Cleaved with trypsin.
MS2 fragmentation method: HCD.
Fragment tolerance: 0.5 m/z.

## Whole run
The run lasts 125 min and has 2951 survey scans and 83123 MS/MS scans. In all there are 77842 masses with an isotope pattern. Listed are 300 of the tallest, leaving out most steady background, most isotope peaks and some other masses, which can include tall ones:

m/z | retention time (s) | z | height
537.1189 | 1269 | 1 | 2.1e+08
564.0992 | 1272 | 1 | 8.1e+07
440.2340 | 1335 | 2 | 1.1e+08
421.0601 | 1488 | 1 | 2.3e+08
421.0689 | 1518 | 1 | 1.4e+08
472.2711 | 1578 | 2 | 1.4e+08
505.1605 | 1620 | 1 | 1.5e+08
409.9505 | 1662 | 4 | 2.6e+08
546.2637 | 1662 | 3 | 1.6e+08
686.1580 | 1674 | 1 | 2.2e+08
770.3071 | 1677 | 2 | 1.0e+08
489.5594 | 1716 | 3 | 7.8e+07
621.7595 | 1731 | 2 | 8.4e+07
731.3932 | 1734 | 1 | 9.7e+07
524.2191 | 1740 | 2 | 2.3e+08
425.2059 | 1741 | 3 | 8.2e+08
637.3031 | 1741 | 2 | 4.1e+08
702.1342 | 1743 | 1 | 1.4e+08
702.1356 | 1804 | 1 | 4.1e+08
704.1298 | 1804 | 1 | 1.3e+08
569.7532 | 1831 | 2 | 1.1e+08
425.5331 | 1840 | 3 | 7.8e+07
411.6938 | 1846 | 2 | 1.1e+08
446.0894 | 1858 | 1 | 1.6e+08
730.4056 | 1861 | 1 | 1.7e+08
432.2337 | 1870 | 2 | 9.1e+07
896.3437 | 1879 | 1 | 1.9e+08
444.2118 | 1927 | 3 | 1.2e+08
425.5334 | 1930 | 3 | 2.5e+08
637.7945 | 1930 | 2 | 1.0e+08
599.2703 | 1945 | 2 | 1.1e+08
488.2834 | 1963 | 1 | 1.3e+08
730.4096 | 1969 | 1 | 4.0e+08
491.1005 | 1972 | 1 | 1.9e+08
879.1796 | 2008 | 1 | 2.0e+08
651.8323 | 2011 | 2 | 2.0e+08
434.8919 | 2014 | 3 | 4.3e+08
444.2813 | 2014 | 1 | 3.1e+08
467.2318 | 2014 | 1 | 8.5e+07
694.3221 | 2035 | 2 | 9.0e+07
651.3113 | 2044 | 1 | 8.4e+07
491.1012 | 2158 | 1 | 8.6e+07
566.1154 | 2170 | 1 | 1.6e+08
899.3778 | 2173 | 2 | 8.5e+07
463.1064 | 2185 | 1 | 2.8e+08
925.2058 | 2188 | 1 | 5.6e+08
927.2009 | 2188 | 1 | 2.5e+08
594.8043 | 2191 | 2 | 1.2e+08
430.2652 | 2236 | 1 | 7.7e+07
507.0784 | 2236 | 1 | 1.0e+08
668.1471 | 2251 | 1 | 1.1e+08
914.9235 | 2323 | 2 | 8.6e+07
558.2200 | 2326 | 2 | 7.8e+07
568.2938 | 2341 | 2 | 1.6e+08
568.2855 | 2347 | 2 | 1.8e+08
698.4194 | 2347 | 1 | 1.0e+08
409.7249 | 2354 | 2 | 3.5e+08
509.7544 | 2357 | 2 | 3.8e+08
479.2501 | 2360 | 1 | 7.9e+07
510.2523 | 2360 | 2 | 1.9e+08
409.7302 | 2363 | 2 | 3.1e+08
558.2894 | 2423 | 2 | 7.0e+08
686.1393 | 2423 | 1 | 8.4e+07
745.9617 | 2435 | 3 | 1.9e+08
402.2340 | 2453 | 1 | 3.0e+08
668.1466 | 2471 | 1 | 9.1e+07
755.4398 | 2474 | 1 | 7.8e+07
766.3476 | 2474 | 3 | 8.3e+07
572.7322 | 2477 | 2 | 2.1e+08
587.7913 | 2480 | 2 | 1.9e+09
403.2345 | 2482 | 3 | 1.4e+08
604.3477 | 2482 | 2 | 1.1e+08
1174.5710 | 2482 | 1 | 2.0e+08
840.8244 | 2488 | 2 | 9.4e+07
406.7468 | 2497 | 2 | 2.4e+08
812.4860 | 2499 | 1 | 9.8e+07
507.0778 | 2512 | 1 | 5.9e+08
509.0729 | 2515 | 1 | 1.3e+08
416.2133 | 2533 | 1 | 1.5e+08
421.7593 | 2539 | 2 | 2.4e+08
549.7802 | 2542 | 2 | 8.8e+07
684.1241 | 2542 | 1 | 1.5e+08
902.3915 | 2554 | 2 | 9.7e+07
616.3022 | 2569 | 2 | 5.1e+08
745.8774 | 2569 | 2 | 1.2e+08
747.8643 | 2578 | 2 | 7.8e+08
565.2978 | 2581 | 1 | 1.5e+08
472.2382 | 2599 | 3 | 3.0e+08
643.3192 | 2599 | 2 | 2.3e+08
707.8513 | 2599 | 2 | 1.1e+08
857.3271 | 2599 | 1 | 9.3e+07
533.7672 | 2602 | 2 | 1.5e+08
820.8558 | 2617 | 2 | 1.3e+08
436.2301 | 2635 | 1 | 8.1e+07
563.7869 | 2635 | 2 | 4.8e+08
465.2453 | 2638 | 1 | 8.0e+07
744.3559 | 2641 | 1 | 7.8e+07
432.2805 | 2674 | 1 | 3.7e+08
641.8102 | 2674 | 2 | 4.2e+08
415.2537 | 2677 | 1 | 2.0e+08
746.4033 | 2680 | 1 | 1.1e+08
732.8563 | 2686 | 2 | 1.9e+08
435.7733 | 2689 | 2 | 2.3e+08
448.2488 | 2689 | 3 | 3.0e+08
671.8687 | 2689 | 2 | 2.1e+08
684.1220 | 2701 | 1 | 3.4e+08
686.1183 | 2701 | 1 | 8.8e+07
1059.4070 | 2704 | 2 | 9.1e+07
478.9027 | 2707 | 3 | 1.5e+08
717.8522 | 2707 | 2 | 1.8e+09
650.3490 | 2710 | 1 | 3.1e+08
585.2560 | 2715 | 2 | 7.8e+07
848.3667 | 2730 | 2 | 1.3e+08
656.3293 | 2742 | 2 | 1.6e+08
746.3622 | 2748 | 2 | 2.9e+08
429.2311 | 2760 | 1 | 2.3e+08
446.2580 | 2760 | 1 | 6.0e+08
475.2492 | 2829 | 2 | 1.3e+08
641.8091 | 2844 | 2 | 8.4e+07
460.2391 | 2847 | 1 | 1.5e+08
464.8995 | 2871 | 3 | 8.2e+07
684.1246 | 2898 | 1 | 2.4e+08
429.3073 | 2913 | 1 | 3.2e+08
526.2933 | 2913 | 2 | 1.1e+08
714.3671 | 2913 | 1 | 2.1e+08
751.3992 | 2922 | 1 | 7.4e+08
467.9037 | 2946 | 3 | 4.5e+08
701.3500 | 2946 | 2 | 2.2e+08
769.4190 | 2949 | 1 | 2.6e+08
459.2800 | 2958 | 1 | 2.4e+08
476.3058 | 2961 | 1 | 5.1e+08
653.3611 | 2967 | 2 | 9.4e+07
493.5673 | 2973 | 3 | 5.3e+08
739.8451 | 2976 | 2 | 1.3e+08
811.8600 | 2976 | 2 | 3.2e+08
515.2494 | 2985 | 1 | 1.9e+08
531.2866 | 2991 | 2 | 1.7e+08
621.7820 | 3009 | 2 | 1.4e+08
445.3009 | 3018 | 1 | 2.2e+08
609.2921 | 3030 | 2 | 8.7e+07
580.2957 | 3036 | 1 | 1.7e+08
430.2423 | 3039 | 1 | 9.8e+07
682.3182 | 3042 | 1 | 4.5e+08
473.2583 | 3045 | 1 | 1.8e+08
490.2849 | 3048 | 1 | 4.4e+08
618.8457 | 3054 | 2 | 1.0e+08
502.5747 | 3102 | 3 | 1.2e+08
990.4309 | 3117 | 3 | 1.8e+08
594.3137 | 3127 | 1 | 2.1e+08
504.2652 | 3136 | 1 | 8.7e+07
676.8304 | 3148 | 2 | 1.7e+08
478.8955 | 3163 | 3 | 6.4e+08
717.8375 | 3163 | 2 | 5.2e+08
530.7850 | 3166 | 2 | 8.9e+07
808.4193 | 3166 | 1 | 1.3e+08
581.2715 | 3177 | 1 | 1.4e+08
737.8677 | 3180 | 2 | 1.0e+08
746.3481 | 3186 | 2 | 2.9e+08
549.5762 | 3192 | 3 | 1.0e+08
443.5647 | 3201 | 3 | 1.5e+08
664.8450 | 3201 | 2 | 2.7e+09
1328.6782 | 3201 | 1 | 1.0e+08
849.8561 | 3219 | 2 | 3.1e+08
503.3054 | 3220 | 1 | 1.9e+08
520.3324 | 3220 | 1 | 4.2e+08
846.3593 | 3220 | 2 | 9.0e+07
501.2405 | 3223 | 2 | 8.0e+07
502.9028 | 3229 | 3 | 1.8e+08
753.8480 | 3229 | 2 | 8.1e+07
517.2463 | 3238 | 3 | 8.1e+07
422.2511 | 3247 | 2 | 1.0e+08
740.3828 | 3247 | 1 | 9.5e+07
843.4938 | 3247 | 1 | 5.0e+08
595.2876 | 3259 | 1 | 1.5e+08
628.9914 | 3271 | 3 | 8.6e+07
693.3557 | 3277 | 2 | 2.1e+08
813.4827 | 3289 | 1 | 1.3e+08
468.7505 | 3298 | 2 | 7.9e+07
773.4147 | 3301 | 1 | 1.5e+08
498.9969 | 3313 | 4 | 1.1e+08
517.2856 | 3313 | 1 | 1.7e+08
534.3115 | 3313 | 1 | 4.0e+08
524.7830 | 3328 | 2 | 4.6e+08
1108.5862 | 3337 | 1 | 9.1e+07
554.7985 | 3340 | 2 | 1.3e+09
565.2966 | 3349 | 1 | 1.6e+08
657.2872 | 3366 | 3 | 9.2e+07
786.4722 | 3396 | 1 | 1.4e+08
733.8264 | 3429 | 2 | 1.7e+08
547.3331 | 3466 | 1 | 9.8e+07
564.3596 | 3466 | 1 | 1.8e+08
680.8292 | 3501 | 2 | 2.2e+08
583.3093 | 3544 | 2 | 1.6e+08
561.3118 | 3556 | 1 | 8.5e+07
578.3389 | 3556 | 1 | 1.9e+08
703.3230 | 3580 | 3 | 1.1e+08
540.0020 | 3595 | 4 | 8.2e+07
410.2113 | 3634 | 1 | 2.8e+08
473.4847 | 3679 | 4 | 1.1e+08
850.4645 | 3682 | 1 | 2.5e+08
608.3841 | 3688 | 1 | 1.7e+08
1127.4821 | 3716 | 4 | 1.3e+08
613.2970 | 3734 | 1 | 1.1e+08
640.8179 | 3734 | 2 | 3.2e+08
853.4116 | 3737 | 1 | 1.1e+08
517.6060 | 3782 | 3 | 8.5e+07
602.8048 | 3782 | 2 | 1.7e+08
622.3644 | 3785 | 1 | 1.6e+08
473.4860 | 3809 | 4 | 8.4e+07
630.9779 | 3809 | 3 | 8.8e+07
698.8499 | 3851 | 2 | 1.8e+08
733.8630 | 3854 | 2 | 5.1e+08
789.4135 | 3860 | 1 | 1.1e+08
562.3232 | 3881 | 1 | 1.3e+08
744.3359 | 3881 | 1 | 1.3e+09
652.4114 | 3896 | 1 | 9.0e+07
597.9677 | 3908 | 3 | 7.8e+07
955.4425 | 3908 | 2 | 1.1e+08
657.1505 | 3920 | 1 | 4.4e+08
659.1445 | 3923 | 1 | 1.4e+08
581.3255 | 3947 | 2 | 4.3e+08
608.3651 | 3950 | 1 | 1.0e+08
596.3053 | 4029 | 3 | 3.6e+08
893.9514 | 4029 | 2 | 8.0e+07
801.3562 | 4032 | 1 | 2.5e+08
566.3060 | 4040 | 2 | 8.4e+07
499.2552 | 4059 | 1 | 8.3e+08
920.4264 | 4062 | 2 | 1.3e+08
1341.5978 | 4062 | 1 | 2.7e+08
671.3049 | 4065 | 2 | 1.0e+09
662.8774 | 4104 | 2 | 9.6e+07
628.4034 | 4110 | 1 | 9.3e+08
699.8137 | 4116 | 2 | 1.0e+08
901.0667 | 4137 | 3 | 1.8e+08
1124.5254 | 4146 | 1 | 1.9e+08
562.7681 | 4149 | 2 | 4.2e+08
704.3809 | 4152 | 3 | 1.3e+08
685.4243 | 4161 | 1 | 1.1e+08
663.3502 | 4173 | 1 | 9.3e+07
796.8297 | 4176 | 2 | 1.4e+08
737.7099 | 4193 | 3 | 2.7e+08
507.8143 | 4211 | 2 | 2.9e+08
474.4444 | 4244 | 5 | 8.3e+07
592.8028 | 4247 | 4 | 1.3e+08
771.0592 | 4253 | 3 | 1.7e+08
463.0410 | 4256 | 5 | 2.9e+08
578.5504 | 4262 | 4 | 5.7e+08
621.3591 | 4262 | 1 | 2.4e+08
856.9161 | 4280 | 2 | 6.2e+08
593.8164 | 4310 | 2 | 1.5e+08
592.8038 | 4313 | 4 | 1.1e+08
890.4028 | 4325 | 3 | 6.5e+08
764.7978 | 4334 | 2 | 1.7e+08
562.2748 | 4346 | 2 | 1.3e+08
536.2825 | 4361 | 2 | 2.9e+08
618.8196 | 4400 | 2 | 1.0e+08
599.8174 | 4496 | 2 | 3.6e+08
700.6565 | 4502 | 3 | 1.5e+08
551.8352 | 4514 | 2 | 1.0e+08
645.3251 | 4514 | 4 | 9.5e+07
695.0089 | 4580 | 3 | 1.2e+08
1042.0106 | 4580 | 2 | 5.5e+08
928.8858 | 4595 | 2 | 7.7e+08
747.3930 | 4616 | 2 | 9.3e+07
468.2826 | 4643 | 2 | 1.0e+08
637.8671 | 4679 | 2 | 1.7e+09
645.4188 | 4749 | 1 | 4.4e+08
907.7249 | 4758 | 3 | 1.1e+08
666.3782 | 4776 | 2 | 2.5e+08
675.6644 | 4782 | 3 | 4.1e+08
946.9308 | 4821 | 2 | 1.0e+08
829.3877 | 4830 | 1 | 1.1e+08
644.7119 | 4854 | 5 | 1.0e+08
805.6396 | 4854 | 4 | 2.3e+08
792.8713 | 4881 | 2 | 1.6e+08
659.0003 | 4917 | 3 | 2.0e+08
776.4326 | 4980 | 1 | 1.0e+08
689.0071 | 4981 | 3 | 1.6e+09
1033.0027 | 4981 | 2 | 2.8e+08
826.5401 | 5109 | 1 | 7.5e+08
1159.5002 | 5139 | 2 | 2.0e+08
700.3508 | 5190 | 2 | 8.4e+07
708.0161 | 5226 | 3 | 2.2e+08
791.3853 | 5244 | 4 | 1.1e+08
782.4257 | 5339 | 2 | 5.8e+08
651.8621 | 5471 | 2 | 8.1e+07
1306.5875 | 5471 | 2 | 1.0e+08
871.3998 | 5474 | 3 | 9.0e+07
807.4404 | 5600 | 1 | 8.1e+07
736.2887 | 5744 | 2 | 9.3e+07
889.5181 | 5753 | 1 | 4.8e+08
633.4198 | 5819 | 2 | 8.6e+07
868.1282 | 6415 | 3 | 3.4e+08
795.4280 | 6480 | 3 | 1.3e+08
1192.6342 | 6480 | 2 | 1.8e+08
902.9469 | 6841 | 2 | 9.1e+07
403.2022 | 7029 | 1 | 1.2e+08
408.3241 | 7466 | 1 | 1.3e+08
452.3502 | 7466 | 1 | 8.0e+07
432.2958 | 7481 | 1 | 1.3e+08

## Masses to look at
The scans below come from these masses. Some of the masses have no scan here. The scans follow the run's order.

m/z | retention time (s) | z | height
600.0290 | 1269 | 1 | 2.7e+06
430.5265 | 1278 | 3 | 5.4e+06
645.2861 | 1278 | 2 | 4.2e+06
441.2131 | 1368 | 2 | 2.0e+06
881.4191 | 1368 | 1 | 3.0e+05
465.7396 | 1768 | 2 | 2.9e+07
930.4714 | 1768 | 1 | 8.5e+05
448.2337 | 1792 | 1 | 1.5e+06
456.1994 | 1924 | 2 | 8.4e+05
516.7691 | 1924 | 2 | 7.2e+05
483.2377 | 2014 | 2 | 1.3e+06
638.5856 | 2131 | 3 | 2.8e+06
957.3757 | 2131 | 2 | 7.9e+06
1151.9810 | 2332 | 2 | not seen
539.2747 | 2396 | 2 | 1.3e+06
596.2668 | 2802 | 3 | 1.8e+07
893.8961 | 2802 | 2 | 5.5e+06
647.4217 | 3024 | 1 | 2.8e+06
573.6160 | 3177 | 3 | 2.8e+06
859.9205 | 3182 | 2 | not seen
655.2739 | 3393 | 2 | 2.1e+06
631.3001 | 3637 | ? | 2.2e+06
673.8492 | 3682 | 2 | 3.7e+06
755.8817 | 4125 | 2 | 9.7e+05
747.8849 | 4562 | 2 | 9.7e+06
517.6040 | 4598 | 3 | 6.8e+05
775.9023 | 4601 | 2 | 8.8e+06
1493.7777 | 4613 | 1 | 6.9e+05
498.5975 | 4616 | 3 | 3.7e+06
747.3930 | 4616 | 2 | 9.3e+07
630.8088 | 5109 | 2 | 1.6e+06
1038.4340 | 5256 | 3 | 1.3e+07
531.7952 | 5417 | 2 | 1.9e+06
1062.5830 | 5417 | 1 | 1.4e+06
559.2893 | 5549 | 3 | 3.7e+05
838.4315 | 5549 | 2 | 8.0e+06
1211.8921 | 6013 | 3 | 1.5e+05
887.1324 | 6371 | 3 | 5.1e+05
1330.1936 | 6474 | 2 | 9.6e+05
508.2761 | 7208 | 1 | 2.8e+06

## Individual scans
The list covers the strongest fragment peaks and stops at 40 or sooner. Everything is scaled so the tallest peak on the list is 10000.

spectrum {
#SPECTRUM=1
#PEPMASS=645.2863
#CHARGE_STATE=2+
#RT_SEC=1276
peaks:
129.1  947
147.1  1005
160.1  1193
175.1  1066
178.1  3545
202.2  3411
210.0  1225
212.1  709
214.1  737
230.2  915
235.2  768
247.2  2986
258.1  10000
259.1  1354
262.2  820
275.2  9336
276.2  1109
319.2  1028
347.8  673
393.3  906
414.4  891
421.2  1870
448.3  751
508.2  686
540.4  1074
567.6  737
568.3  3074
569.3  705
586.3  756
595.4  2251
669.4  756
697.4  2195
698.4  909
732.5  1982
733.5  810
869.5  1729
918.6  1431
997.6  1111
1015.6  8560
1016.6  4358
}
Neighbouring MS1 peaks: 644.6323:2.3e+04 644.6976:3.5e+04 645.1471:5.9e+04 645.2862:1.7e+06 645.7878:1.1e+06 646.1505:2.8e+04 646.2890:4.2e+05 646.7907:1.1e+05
Hits:
* HHPGEHFEGDK, very strong
Peak identities:
y1	147.1
y2	262.2
y3	319.2
y4	448.3
y5	595.4
y6	732.5
y8	918.6
y9	1015.6
y9^2	508.2
b2	275.2
y1-18	129.1
y9-18	997.6
b5-18	540.4
a2	247.2
y6 isotope	733.5
y9 isotope	1016.6

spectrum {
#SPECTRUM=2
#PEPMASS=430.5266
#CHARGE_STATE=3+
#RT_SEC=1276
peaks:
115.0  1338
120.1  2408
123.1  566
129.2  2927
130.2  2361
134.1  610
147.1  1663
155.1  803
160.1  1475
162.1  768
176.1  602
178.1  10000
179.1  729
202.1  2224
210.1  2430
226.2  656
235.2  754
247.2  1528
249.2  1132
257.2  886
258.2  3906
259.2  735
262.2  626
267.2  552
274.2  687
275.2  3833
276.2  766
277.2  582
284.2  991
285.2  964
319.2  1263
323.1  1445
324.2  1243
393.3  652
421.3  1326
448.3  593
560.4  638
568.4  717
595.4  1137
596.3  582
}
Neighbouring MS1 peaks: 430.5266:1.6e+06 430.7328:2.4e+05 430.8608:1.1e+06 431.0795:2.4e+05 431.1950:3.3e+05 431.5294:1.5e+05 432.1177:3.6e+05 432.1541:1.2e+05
The same neutral mass as scan 1, at another charge and at about the same time. Shared peaks include scan 1's b2, y1, y2, y3, y4 and y5.
Hits:
* HHPGEHFEGDK, very strong
Peak identities:
y1	147.1
y2	262.2
y3	319.2
y3^2	160.1
y4	448.3
y5	595.4
b2	275.2
b2-18	257.2
a2	247.2
immonium F	120.1
y5 isotope	596.3

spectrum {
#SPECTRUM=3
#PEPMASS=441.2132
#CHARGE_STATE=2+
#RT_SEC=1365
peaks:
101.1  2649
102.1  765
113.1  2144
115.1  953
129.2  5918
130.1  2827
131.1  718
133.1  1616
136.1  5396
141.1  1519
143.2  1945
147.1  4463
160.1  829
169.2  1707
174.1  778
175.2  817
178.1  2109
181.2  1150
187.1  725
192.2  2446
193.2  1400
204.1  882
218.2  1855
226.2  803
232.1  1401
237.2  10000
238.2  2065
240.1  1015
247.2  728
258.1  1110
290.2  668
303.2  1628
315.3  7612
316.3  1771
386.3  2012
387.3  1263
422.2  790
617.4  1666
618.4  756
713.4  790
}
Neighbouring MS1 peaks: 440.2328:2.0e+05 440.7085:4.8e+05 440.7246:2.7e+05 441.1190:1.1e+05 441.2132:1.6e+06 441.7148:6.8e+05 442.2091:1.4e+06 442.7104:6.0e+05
Hits:
* TYC[Carbamidomethyl]AAPAK, very strong
Peak identities:
y1	147.1
y2	218.2
y3	315.3
y4	386.3
y6	617.4
y1-18	129.2
b2-18	247.2
a2	237.2
immonium Y	136.1
y6 isotope	618.4

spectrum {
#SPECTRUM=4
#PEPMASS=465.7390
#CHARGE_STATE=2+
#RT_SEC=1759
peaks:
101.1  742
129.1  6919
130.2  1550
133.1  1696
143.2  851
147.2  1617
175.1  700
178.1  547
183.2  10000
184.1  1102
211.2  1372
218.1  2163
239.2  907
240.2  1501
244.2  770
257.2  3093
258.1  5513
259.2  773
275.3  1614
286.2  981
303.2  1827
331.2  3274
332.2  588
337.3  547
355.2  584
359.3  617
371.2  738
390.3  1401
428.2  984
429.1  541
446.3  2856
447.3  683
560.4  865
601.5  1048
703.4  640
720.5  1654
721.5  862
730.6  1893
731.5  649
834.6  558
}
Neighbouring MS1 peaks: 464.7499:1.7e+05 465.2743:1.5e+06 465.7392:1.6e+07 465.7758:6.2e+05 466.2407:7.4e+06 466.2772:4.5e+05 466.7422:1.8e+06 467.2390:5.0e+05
Hits:
* PIC[Carbamidomethyl]GIDQK, very strong
Peak identities:
y1	147.2
y2	275.3
y3	390.3
y5	560.4
y6	720.5
b2	211.2
b3	371.2
b4	428.2
y1-18	129.1
y2-18	257.2
y6-17	703.4
a2	183.2
y6 isotope	721.5

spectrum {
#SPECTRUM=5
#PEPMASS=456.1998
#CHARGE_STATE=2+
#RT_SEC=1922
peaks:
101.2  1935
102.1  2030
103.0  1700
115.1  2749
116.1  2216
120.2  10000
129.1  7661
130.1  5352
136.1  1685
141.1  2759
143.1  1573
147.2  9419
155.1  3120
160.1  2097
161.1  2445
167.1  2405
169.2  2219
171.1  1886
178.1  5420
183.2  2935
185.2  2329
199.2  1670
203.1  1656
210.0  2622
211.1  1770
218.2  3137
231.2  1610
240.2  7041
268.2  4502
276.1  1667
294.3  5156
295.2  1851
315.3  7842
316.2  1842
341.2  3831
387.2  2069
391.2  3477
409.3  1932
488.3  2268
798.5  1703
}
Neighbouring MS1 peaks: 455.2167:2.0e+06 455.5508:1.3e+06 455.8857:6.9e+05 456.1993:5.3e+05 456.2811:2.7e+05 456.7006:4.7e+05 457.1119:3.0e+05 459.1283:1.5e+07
Hits:
* LNC[Carbamidomethyl]DDFK, very strong
Peak identities:
y1	147.2
y2	294.3
y3	409.3
y6	798.5
y1-18	129.1
y2-18	276.1
b2-18	210.0
immonium F	120.2

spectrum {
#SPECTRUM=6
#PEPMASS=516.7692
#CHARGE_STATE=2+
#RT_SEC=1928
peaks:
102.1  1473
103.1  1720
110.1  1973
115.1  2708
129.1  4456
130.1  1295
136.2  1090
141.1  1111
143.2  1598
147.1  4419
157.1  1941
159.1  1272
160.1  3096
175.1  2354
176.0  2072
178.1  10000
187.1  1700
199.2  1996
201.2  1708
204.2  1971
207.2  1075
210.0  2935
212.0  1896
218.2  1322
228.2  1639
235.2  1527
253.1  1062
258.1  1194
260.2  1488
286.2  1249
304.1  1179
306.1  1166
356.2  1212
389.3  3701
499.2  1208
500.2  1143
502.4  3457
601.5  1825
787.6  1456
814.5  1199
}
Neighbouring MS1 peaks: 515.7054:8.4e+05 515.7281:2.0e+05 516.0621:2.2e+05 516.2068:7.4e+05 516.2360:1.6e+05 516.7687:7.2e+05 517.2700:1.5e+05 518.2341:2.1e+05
Hits:
* SSADAVLGNAK, very strong
Peak identities:
y4	389.3
y5	502.4
y6	601.5
y8	787.6
b2	175.1
y1-18	129.1
y2-17	201.2
b2-18	157.1
b3-18	228.2
y1 or a2	147.1
y2 or a3	218.2

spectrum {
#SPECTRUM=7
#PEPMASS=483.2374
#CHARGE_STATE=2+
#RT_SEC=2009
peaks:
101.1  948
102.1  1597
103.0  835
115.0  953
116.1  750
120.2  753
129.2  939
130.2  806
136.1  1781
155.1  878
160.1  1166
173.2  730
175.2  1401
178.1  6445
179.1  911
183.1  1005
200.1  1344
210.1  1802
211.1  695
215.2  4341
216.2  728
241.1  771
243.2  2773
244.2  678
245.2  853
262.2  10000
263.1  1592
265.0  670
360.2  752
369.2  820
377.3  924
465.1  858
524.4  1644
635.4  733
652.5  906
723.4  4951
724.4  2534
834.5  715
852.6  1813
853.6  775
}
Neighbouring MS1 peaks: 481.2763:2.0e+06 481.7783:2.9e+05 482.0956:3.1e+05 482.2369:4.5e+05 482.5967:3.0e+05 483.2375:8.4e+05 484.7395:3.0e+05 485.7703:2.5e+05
Hits:
* LEAQFDSR, very strong
Peak identities:
y1	175.2
y2	262.2
y3	377.3
y4	524.4
y5	652.5
y6	723.4
y7	852.6
b2	243.2
y2-17	245.2
y3-17	360.2
y5-17	635.4
y7-18	834.5
a2	215.2
immonium F	120.2
y6 isotope	724.4
y7 isotope	853.6

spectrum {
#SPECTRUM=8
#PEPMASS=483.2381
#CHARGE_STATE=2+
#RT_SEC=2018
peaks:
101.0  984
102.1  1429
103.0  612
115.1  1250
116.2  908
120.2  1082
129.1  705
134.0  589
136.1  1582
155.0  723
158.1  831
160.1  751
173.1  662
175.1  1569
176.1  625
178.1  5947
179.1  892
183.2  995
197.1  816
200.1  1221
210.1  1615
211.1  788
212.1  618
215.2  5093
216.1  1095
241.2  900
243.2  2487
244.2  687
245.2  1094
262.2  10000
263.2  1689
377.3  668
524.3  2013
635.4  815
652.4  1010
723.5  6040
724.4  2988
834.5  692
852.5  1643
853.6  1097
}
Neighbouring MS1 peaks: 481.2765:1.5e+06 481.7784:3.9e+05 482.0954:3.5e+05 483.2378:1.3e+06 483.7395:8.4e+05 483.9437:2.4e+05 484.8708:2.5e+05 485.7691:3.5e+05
The same precursor as scan 7 and at about the same time. Shared peaks include scan 7's b2, y1, y2, y3, y4, y5, y6 and y7.
Hits:
* LEAQFDSR, very strong
Peak identities:
y1	175.1
y2	262.2
y3	377.3
y4	524.3
y5	652.4
y6	723.5
y7	852.5
b2	243.2
y1-17	158.1
y2-17	245.2
y7-18	834.5
a2	215.2
immonium F	120.2
y6 isotope	724.4
y7 isotope	853.6

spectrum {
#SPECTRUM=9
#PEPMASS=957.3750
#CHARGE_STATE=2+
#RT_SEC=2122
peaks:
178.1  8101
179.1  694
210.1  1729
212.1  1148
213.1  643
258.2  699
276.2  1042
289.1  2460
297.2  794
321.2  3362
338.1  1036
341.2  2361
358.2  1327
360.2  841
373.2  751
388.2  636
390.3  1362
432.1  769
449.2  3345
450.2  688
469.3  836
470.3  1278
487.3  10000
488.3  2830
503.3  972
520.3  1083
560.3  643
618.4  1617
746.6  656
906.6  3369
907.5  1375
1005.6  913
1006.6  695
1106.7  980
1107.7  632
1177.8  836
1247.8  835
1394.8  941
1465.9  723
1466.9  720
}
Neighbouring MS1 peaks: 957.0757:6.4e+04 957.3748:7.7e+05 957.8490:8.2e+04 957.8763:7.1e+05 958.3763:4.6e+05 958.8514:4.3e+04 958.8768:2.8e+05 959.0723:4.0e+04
Hits:
* C[Carbamidomethyl]C[Carbamidomethyl]QAGC[Carbamidomethyl]ATVC[Carbamidomethyl]QMPNEK, very strong
Peak identities:
y2	276.2
y3	390.3
y4	487.3
y5	618.4
y6	746.6
y7	906.6
y8	1005.6
y9	1106.7
y10	1177.8
y12	1394.8
y13	1465.9
b2	321.2
b3	449.2
b4	520.3
y2-18	258.2
y3-17	373.2
y4-18	469.3
y4-17	470.3
b3-17	432.1
b4-17	503.3
b5-17	560.3
b3 isotope	450.2
y4 isotope	488.3
y7 isotope	907.5
y8 isotope	1006.6
y9 isotope	1107.7
y13 isotope	1466.9

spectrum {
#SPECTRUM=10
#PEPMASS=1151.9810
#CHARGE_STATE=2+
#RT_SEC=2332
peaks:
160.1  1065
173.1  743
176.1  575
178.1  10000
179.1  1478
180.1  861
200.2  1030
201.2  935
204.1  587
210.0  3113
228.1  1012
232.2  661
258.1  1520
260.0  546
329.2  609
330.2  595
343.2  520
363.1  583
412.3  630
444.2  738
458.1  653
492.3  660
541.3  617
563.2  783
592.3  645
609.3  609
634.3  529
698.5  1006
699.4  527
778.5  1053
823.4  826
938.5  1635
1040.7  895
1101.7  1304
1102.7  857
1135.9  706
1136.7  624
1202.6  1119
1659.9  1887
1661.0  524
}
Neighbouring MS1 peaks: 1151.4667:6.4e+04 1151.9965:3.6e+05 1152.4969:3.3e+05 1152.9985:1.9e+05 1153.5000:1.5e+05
Hits:
* SIGASNNPC[Carbamidomethyl]AETYC[Carbamidomethyl]GSAAESEK, very strong
Peak identities:
y4	492.3
y6	634.3
y8	778.5
y9	938.5
y15	1659.9
b2	201.2
b3	258.1
b4	329.2
a2	173.1
y10 or b11	1101.7
y11 or b12	1202.6
y15 isotope	1661.0

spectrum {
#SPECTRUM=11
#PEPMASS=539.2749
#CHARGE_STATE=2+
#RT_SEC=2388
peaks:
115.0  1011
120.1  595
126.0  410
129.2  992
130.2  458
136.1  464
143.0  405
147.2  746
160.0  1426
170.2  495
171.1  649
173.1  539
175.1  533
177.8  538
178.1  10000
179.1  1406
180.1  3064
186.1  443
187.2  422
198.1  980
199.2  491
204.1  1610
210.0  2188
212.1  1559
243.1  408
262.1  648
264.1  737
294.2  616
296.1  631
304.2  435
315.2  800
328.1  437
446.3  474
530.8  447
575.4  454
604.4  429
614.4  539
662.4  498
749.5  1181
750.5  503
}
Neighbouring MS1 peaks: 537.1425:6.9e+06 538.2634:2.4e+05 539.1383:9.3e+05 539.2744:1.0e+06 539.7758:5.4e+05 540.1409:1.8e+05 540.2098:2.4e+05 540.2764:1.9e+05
Hits:
* QSISSELEGK, very strong
Peak identities:
y1	147.2
y2	204.1
y4	446.3
y5	575.4
y6	662.4
y7	749.5
y1-18	129.2
y2-18	186.1
y3-18	315.2
b2-18	198.1
b6-18	614.4
y7 isotope	750.5

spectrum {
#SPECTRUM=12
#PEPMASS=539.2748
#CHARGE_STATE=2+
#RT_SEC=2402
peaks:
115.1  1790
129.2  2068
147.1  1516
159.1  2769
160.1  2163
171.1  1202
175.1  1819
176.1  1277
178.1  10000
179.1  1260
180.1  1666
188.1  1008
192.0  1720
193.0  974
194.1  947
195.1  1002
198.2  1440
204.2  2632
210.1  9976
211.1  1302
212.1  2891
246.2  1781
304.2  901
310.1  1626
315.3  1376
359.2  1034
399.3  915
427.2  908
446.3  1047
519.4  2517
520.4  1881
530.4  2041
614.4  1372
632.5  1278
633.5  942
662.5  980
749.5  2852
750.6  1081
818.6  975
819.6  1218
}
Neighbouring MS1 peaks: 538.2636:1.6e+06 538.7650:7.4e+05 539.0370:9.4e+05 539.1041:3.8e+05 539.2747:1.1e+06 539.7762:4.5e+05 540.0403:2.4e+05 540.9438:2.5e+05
The same precursor as scan 11 and at about the same time. Recurring here: scan 11's y1, y2, y4, y6 and y7.
Hits:
* QSISSELEGK, very strong
Peak identities:
y1	147.1
y2	204.2
y4	446.3
y6	662.5
y7	749.5
b6	632.5
y1-18	129.2
y3-18	315.3
b2-18	198.2
b4-17	399.3
b6-18	614.4
a2	188.1
precursor-18^2	530.4
y7 isotope	750.6

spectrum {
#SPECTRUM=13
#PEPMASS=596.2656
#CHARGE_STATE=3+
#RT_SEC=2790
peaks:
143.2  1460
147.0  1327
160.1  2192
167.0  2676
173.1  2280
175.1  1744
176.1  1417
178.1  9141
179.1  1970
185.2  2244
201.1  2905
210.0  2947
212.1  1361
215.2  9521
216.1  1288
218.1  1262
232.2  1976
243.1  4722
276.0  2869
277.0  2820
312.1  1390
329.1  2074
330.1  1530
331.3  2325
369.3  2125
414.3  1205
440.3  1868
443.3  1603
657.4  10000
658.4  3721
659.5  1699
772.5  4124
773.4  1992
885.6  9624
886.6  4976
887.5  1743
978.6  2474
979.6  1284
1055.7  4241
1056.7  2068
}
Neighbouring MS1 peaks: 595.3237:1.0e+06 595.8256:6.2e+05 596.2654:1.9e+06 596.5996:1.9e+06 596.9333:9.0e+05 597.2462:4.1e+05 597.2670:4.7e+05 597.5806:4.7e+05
Hits:
* LEAEEC[Carbamidomethyl]GILDGC[Carbamidomethyl]AHGR, very strong
Peak identities:
y1	175.1
y2	232.2
y3	369.3
y3^2	185.2
y4	440.3
y6	657.4
y6^2	329.1
y7	772.5
y8	885.6
y10	1055.7
b2	243.1
a2	215.2
b4 or y8^2	443.3
y6 isotope	658.4
y7 isotope	773.4
y8 isotope	886.6
y10 isotope	1056.7

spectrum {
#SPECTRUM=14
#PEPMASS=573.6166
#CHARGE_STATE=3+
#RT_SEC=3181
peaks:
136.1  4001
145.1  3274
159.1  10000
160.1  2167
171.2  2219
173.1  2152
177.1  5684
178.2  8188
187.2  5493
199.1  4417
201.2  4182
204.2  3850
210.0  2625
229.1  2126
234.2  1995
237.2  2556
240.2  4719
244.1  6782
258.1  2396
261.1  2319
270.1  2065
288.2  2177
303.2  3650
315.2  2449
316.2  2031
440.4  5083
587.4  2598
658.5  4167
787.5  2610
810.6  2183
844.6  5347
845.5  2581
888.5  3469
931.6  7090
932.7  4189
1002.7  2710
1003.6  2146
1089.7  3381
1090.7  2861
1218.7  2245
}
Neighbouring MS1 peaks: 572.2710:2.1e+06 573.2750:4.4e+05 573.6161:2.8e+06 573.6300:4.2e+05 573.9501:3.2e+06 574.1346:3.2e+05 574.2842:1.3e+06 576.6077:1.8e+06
Hits:
* SGVASVESASGEAFHVGK, very strong
Peak identities:
y2	204.2
y3	303.2
y4	440.4
y5	587.4
y6	658.5
y7	787.5
y8	844.6
y9	931.6
y10	1002.7
y11	1089.7
y12	1218.7
b2	145.1
b3	244.1
b4	315.2
y8 isotope	845.5
y9 isotope	932.7
y10 isotope	1003.6
y11 isotope	1090.7

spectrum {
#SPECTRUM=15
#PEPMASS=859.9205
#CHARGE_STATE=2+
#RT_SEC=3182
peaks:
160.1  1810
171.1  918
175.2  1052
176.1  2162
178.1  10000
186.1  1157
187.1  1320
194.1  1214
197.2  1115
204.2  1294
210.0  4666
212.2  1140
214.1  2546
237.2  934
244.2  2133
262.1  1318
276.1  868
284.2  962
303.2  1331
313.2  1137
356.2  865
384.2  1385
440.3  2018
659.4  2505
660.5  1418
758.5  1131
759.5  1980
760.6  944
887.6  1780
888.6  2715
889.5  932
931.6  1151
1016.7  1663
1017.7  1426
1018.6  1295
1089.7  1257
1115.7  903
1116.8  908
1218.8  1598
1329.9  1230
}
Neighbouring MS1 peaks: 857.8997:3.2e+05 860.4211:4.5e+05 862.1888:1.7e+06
The same neutral mass as scan 14, at another charge and at about the same time. Recurring here: that scan's b3, y2, y3, y4, y9 and y11.
Hits:
* SGVASVESASGEAFHVGK, strong
Peak identities:
y2	204.2
y3	303.2
y4	440.3
y9	931.6
y11	1089.7
y13^2	659.4
b3	244.2
b16^2	758.5
y2-18	186.1
y2-17	187.1
b5-18	384.2

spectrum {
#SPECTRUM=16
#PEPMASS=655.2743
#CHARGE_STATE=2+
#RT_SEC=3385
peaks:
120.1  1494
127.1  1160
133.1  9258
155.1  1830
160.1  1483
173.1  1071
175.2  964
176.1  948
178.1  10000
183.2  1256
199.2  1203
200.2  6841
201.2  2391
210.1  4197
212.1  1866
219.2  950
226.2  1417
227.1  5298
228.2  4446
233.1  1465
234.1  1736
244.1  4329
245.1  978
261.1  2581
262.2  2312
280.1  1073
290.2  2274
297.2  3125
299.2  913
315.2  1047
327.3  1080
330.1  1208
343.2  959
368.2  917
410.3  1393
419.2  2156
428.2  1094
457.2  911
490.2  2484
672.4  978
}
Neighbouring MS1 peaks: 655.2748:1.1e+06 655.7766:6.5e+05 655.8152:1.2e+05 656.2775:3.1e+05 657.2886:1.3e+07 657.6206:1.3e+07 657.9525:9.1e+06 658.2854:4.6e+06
Hits:
* NISLC[Carbamidomethyl]EEAMEN, very strong
Peak identities:
y1	133.1
b3	315.2
b4	428.2
b2-18	210.1
b3-18	297.2
b4-18	410.3
a2	200.2

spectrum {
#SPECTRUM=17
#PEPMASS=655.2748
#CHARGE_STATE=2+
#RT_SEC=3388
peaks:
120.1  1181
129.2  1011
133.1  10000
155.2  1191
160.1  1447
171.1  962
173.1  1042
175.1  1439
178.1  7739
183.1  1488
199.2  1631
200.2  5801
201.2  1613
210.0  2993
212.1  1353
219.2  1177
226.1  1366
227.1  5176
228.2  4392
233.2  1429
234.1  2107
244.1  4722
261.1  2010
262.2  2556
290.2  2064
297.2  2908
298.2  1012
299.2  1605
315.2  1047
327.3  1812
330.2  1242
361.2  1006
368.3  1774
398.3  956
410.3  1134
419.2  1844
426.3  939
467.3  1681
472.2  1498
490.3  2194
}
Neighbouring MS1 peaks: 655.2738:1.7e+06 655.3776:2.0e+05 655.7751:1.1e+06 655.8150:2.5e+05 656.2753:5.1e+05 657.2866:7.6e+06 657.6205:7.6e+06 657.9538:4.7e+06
Hits:
* NISLC[Carbamidomethyl]EEAMEN, weak
Peak identities:
y1	133.1
y2	262.2
b3	315.2
b3-18	297.2
b4-18	410.3
a2	200.2

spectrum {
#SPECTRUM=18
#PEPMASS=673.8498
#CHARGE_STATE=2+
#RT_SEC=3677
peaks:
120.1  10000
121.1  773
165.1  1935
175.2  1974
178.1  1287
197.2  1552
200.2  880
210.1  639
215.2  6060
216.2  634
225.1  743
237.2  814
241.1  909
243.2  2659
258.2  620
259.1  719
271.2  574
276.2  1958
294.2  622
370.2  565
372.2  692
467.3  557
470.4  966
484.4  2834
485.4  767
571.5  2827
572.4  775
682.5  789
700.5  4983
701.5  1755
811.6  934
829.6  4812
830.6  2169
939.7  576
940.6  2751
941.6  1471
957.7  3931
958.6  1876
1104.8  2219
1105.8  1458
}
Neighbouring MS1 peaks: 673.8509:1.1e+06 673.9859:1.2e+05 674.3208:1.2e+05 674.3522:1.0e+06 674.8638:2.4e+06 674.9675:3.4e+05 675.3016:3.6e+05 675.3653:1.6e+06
Hits:
* ELFQEESPVIR, very strong
Peak identities:
y1	175.2
y4	484.4
y5	571.5
y6	700.5
y7	829.6
y8	957.7
y9	1104.8
b2	243.2
y2-17	271.2
y4-17	467.3
y6-18	682.5
y7-18	811.6
y8-18	939.7
y8-17	940.6
y8-18^2	470.4
b2-18	225.1
b3-18	372.2
a2	215.2
immonium F	120.1
y4 isotope	485.4
y5 isotope	572.4
y6 isotope	701.5
y7 isotope	830.6
y8-17 isotope	941.6
y8 isotope	958.6
y9 isotope	1105.8

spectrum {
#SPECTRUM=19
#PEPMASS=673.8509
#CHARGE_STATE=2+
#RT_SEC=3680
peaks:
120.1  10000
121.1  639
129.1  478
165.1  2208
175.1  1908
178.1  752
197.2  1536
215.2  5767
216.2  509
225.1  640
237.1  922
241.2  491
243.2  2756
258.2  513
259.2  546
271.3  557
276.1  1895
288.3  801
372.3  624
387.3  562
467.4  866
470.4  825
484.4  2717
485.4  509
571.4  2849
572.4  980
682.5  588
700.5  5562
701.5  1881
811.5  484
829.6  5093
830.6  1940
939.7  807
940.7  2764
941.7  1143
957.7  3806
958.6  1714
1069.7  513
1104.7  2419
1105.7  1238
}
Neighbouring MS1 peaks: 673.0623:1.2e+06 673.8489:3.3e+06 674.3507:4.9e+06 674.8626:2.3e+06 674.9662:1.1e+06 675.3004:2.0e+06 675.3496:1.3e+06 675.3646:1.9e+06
The same precursor as scan 18 and at about the same time. The peaks in common include scan 18's b2, y1, y4, y5, y6, y7, y8 and y9.
Hits:
* ELFQEESPVIR, very strong
Peak identities:
y1	175.1
y2	288.3
y3	387.3
y4	484.4
y5	571.4
y6	700.5
y7	829.6
y8	957.7
y9	1104.7
b2	243.2
y2-17	271.3
y4-17	467.4
y6-18	682.5
y7-18	811.5
y8-18^2	470.4
b2-18	225.1
b3-18	372.3
a2	215.2
immonium F	120.1
y4 isotope	485.4
y5 isotope	572.4
y6 isotope	701.5
y7 isotope	830.6
y8 isotope	958.6
y9 isotope	1105.7

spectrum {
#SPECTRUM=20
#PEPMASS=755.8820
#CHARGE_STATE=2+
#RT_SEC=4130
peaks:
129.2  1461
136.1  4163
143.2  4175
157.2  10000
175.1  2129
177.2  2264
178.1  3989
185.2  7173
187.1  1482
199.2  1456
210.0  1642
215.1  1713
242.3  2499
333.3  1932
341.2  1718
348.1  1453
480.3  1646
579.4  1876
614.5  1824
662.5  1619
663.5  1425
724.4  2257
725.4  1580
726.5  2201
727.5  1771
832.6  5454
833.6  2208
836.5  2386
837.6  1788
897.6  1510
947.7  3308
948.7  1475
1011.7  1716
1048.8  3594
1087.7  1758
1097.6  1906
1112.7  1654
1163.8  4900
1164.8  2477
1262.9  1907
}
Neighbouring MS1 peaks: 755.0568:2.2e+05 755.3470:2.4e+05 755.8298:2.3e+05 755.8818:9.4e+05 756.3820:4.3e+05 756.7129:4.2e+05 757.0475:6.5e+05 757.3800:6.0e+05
Hits:
* AIVDTN[Deamidated]GIM[Oxidation]VFGTR, moderate
Peak identities:
y1	175.1
y3	333.3
y4	480.3
y5	579.4
y6	726.5
y9	1011.7
y10	1112.7
y11^2	614.5
b2	185.2
a2 or y1-18	157.2

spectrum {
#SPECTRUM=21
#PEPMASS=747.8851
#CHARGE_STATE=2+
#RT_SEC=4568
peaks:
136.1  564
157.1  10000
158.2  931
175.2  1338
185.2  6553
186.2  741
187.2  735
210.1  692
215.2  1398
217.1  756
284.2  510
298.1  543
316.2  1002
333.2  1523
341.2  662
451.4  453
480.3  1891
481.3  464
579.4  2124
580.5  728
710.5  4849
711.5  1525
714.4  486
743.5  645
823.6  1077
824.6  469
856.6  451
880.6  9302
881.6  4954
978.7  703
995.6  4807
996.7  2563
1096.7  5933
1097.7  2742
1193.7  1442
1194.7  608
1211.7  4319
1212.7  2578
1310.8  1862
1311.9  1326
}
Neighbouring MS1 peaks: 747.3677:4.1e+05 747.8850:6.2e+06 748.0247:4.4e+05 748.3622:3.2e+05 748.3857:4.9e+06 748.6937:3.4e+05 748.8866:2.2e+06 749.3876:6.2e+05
Hits:
* AIVDTN[Deamidated]GIMVFGTR, strong
Peak identities:
y1	175.2
y3	333.2
y4	480.3
y5	579.4
y6	710.5
y7	823.6
y8	880.6
y9	995.6
y10	1096.7
y11	1211.7
y12	1310.8
b2	185.2
b3	284.2
y3-17	316.2
y9-17	978.7
y11-18	1193.7
a2 or y1-18	157.1
y4 isotope	481.3
y5 isotope	580.5
y6 isotope	711.5
y7 isotope	824.6
y8 isotope	881.6
y9 isotope	996.7
y10 isotope	1097.7
y11 isotope	1212.7
y12 isotope	1311.9

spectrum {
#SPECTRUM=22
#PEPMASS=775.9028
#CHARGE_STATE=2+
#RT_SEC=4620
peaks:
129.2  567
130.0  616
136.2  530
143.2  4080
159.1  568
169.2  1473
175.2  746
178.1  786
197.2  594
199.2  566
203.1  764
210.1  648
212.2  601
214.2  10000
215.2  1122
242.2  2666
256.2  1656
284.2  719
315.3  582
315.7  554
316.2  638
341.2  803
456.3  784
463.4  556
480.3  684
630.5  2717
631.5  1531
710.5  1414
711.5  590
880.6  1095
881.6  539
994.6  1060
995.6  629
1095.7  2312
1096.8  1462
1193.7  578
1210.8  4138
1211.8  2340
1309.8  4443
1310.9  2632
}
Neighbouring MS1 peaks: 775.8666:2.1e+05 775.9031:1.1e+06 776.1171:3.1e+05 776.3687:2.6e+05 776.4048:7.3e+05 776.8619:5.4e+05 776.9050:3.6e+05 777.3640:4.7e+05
Against scan 21, the neutral mass is about 56.04 Da heavier. Shared peaks include that scan's y1, y4, y6 and y8.
Hits:
* [Carbamidomethyl]-AIVDTNGIMVFGTR, strong
Peak identities:
y1	175.2
y4	480.3
y6	710.5
y8	880.6
y9	994.6
y10	1095.7
y11	1210.8
y12	1309.8
b1	129.2
b2	242.2
b3	341.2
b4	456.3
y3-18	315.3
y3-17	316.2
y4-17	463.4
y11-17	1193.7
a2	214.2
y8 isotope	881.6
y9 isotope	995.6
y10 isotope	1096.8
y11 isotope	1211.8
y12 isotope	1310.9

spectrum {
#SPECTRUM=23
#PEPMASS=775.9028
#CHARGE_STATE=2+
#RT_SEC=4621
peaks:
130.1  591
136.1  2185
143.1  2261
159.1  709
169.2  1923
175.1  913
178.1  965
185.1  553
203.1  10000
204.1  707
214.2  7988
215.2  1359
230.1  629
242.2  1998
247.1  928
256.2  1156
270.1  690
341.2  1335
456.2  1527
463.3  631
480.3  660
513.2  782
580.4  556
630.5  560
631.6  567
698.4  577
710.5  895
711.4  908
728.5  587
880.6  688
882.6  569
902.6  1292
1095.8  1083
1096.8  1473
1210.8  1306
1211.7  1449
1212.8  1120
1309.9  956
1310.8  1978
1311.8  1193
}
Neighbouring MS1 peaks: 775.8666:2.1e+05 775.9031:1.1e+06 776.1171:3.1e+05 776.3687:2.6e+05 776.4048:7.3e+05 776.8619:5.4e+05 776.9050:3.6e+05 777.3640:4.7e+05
Same precursor as scan 22 and at about the same time. Shared peaks include that scan's b4, y1, y4, y6, y8, y10, y11 and y12.
Hits:
* [Carbamidomethyl]-AIVDTNGIMVFGTR, moderate
Peak identities:
y1	175.1
y4	480.3
y6	710.5
y8	880.6
y10	1095.8
y11	1210.8
y12	1309.9
b2	242.2
b3	341.2
b4	456.2
b7	728.5
y4-17	463.3
b7-17	711.4
a2	214.2

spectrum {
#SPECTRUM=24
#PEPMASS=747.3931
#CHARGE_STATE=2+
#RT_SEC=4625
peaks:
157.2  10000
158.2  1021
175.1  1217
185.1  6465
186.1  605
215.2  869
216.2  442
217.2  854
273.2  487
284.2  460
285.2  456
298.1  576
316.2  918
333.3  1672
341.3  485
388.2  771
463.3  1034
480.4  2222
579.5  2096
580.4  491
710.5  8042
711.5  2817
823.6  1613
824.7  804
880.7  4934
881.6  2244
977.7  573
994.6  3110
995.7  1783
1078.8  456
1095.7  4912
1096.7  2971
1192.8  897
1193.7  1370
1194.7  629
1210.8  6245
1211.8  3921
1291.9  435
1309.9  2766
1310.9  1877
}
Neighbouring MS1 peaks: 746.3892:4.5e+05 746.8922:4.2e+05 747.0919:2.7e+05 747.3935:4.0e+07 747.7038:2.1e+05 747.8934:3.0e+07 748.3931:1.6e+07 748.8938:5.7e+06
Against scan 22, this peptide measures about 57.02 Da lighter. Shared peaks include scan 22's y1, y4, y6, y8, y9, y10, y11 and y12. Shifted by that mass: that scan's b2 to 185.1, b3 to 284.2.
Hits:
* AIVDTNGIMVFGTR, very strong
Peak identities:
y1	175.1
y3	333.3
y4	480.4
y5	579.5
y6	710.5
y7	823.6
y8	880.7
y9	994.6
y10	1095.7
y11	1210.8
y12	1309.9
b2	185.1
b3	284.2
y3-17	316.2
y4-17	463.3
y9-17	977.7
y10-17	1078.8
y11-18	1192.8
y11-17	1193.7
a2	157.2
y5 isotope	580.4
y6 isotope	711.5
y7 isotope	824.7
y8 isotope	881.6
y9 isotope	995.7
y10 isotope	1096.7
y11-17 isotope	1194.7
y11 isotope	1211.8
y12 isotope	1310.9

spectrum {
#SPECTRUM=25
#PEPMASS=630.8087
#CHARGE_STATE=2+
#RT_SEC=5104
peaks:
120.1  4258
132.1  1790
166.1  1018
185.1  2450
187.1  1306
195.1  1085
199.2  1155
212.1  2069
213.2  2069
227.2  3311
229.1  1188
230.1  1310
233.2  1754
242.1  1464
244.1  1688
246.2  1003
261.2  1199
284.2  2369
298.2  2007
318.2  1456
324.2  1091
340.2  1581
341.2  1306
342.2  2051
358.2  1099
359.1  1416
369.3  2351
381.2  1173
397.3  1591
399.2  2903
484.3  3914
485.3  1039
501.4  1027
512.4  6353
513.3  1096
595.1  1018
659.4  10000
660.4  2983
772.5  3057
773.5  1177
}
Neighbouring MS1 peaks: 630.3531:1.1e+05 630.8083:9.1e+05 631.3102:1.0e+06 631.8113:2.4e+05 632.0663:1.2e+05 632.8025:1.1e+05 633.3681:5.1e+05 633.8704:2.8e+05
Hits:
* DPEGLFLQDNI, very strong
Peak identities:
y1	132.1
y2	246.2
b2	213.2
b3	342.2
b4	399.2
b5	512.4
b6	659.4
b7	772.5
b2-18	195.1
b3-18	324.2
b4-18	381.2
a2	185.1
immonium F	120.1
b5 isotope	513.3
b6 isotope	660.4
b7 isotope	773.5

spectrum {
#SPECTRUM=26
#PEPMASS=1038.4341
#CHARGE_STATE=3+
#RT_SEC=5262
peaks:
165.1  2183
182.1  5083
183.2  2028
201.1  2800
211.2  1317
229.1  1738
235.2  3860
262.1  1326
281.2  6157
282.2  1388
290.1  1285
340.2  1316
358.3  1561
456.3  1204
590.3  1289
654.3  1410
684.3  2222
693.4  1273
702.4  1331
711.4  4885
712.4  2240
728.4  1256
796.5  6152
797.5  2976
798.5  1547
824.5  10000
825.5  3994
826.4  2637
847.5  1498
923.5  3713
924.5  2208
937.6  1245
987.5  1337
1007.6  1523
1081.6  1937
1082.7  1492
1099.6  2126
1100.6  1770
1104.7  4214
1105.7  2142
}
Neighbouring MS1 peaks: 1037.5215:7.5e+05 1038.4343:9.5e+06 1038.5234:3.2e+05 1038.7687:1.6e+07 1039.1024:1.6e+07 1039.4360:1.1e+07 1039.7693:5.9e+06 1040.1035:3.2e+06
Hits:
* EVEC[Carbamidomethyl]TTYSEIC[Carbamidomethyl]TMEYLPHC[Carbamidomethyl]GSDGIVY, weak
* EVEC[Carbamidomethyl]TTYSEIC[Carbamidomethyl]TMEYIPHC[Carbamidomethyl]GSDGIVY, weak
Mass alone cannot separate the I and L versions.
Peak identities, assuming the first:
y1	182.1
y2	281.2
y9	1007.6
y10	1104.7
b2	229.1
b3	358.3
b9	1099.6
b2-18	211.2
b3-18	340.2
b6-18	702.4
b9-18	1081.6
a2	201.1
b9-18 isotope	1082.7
b9 isotope	1100.6
y10 isotope	1105.7

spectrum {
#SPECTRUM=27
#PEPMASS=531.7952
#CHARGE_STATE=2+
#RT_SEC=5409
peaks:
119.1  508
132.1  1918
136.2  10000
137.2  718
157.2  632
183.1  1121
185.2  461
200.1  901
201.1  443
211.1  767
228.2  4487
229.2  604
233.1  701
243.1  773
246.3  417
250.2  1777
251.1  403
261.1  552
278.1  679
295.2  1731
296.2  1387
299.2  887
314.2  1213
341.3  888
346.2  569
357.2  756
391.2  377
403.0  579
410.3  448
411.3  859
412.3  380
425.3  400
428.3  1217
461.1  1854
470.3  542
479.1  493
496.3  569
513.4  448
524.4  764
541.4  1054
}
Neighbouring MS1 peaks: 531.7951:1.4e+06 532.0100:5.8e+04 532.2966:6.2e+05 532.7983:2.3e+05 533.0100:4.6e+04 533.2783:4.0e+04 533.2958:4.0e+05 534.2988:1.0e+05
Hits:
* LNLEAINYL, very strong
Peak identities:
y1	132.1
y2	295.2
b2	228.2
b3	341.3
b4	470.3
b5	541.4
y3-18	391.2
b2-17	211.1
b5-17	524.4
a2	200.1
immonium Y	136.2

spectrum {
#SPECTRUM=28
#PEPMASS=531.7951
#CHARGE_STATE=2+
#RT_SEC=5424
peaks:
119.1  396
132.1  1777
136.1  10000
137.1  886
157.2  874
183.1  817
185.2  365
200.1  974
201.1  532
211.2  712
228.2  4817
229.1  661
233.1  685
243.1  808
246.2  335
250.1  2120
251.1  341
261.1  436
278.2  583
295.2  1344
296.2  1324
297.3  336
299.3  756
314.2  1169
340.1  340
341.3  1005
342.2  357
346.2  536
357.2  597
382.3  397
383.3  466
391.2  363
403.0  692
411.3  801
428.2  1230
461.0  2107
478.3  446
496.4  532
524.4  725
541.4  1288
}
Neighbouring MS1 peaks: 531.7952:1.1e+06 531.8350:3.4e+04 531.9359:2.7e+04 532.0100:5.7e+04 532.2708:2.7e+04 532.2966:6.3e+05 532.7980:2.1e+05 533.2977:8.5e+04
The same precursor as scan 27 and at about the same time. The peaks in common include that scan's b2, b3, b5, y1 and y2.
Hits:
* LNLEAINYL, very strong
Peak identities:
y1	132.1
y2	295.2
b2	228.2
b3	341.3
b5	541.4
y3-18	391.2
b2-17	211.2
b5-17	524.4
a2	200.1
immonium Y	136.1

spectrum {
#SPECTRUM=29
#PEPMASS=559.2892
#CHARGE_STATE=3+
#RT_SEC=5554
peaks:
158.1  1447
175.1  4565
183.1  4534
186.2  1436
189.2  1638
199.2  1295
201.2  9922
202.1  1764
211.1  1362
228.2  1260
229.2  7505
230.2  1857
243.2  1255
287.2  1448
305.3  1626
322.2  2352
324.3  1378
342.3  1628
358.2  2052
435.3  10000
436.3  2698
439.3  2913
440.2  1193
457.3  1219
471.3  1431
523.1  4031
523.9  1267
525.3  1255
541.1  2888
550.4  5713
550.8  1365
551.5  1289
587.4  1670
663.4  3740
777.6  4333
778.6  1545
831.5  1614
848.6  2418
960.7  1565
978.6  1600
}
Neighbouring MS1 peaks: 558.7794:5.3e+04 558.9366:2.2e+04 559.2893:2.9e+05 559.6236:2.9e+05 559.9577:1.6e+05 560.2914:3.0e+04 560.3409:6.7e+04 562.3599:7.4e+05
Hits:
* EVLDLEEANLDLFR, very strong
Peak identities:
y1	175.1
y2	322.2
y3	435.3
y4	550.4
y5	663.4
y6	777.6
y7	848.6
b2	229.2
b3	342.3
b4	457.3
y1-17	158.1
y2-17	305.3
b2-18	211.1
b3-18	324.3
b4-18	439.3
a2	201.2
y3 isotope	436.3
b4-18 isotope	440.2
y6 isotope	778.6

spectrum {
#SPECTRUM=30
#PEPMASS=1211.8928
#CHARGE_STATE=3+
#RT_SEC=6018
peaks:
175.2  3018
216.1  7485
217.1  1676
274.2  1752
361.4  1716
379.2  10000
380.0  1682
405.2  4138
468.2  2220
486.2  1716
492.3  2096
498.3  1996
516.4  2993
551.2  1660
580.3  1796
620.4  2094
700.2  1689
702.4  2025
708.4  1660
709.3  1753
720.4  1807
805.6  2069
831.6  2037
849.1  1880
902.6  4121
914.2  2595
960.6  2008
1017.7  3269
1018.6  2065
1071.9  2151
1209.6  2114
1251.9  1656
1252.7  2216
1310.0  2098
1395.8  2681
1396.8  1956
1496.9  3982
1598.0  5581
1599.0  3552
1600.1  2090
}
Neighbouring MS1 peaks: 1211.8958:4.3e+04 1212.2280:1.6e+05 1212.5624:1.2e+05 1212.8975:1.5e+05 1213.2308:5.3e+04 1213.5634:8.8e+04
Hits:
* SQYLQLQDLEC[Carbamidomethyl]DWEEVTTSGPHGEESVLLDR, very strong
Peak identities:
y1	175.2
y4	516.4
y6	702.4
y7	831.6
y8	960.6
y9	1017.7
y11	1251.9
y13	1395.8
y14	1496.9
y15	1598.0
y16^2	849.1
b2	216.1
b3	379.2
b4	492.3
b5	620.4
y4-18	498.3
b3-18	361.4
b3 isotope	380.0
y9 isotope	1018.6
y13 isotope	1396.8
y15 isotope	1599.0

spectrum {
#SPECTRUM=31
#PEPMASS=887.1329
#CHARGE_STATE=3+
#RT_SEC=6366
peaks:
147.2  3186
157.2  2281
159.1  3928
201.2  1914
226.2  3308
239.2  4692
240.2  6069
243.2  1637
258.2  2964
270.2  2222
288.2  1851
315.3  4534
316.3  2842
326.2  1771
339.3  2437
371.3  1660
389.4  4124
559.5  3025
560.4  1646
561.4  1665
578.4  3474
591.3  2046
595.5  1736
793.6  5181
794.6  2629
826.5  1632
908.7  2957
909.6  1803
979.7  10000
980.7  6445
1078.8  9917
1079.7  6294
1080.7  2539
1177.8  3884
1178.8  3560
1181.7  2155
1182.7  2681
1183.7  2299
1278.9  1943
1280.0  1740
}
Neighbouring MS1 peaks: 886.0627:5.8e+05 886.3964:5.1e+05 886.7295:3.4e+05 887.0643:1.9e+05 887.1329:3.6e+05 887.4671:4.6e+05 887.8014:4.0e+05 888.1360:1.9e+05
Hits:
* QKPQITEEQLE[Carbamidomethyl]TVVADFSGLLEK, very weak
* QKPQITE[Carbamidomethyl]EQLETVVADFSGLLEK, very weak
* QKPQITEE[Carbamidomethyl]QLETVVADFSGLLEK, very weak
The peaks do not settle the modification site.
Peak identities, assuming the first:
y1	147.2
y3	389.4
y5	559.5
y7	793.6
y8	908.7
y9	979.7
y10	1078.8
y11	1177.8
y12	1278.9
b5	595.5
y2-18	258.2
y3-18	371.3
b5-17	578.4
y7 isotope	794.6
y8 isotope	909.6
y9 isotope	980.7
y11 isotope	1178.8
y12 isotope	1280.0

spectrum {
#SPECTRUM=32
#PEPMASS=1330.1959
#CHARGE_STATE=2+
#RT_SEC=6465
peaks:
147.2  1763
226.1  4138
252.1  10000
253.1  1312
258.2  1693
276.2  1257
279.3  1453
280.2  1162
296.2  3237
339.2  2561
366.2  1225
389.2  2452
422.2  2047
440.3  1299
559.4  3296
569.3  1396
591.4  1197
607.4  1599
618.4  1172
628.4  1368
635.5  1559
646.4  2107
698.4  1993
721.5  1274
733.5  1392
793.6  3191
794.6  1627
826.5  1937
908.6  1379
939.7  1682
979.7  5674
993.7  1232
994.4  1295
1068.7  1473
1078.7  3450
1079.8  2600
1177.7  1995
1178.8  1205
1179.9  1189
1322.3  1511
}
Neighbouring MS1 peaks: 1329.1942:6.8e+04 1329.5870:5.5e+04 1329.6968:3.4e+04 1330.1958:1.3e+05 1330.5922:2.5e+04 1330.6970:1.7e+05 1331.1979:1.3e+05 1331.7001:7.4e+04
Hits:
* [Carbamidomethyl]-QKPQITEEQLETVVADFSGLLEK, very weak
* QK[Carbamidomethyl]PQITEEQLETVVADFSGLLEK, very weak
* QKPQITEE[Carbamidomethyl]QLETVVADFSGLLEK, very weak
* QKPQITE[Carbamidomethyl]EQLETVVADFSGLLEK, very weak
The peaks do not settle the modification site.
Peak identities, assuming the first:
y1	147.2
y2	276.2
y3	389.2
y5	559.4
y6	646.4
y7	793.6
y8	908.6
y9	979.7
y10	1078.7
y11	1177.7
y2-18	258.2
y6-18	628.4
b2-18	296.2
b5-17	635.5
b8-18	993.7
b8-17	994.4
y7 isotope	794.6
y10 isotope	1079.8
y11 isotope	1178.8

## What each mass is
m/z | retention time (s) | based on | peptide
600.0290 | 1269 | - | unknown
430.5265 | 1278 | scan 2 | HHPGEHFEGDK
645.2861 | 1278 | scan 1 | HHPGEHFEGDK
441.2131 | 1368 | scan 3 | TYC[Carbamidomethyl]AAPAK
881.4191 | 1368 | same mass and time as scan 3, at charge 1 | TYC[Carbamidomethyl]AAPAK
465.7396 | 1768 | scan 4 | PIC[Carbamidomethyl]GIDQK
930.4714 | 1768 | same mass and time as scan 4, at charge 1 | PIC[Carbamidomethyl]GIDQK
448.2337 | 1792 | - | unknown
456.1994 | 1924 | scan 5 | LNC[Carbamidomethyl]DDFK
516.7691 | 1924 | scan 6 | SSADAVLGNAK
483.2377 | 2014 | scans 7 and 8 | LEAQFDSR
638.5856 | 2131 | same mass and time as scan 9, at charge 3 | C[Carbamidomethyl]C[Carbamidomethyl]QAGC[Carbamidomethyl]ATVC[Carbamidomethyl]QMPNEK
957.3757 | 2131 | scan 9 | C[Carbamidomethyl]C[Carbamidomethyl]QAGC[Carbamidomethyl]ATVC[Carbamidomethyl]QMPNEK
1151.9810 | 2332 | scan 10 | SIGASNNPC[Carbamidomethyl]AETYC[Carbamidomethyl]GSAAESEK
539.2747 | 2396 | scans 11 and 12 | QSISSELEGK
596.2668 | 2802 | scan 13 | LEAEEC[Carbamidomethyl]GILDGC[Carbamidomethyl]AHGR
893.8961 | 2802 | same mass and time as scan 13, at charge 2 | LEAEEC[Carbamidomethyl]GILDGC[Carbamidomethyl]AHGR
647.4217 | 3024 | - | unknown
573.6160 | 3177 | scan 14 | SGVASVESASGEAFHVGK
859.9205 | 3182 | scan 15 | SGVASVESASGEAFHVGK
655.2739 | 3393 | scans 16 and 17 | NISLC[Carbamidomethyl]EEAMEN
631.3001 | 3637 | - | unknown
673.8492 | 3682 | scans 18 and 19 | ELFQEESPVIR
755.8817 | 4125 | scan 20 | AIVDTN[Deamidated]GIM[Oxidation]VFGTR (uncertain)
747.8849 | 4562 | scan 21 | AIVDTN[Deamidated]GIMVFGTR
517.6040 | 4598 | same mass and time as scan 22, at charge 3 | [Carbamidomethyl]-AIVDTNGIMVFGTR
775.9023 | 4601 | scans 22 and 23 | [Carbamidomethyl]-AIVDTNGIMVFGTR
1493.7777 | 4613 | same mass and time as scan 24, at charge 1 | AIVDTNGIMVFGTR
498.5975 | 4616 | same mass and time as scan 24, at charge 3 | AIVDTNGIMVFGTR
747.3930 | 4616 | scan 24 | AIVDTNGIMVFGTR
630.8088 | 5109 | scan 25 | DPEGLFLQDNI
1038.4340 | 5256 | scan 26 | EVEC[Carbamidomethyl]TTYSEIC[Carbamidomethyl]TMEYLPHC[Carbamidomethyl]GSDGIVY (I or L uncertain)
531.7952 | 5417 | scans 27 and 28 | LNLEAINYL
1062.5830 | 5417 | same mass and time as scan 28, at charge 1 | LNLEAINYL
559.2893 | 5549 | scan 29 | EVLDLEEANLDLFR
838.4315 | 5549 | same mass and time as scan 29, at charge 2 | EVLDLEEANLDLFR
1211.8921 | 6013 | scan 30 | SQYLQLQDLEC[Carbamidomethyl]DWEEVTTSGPHGEESVLLDR
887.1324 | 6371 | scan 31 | QKPQITEEQLE[Carbamidomethyl]TVVADFSGLLEK (only a guess)
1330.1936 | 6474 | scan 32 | [Carbamidomethyl]-QKPQITEEQLETVVADFSGLLEK (only a guess)
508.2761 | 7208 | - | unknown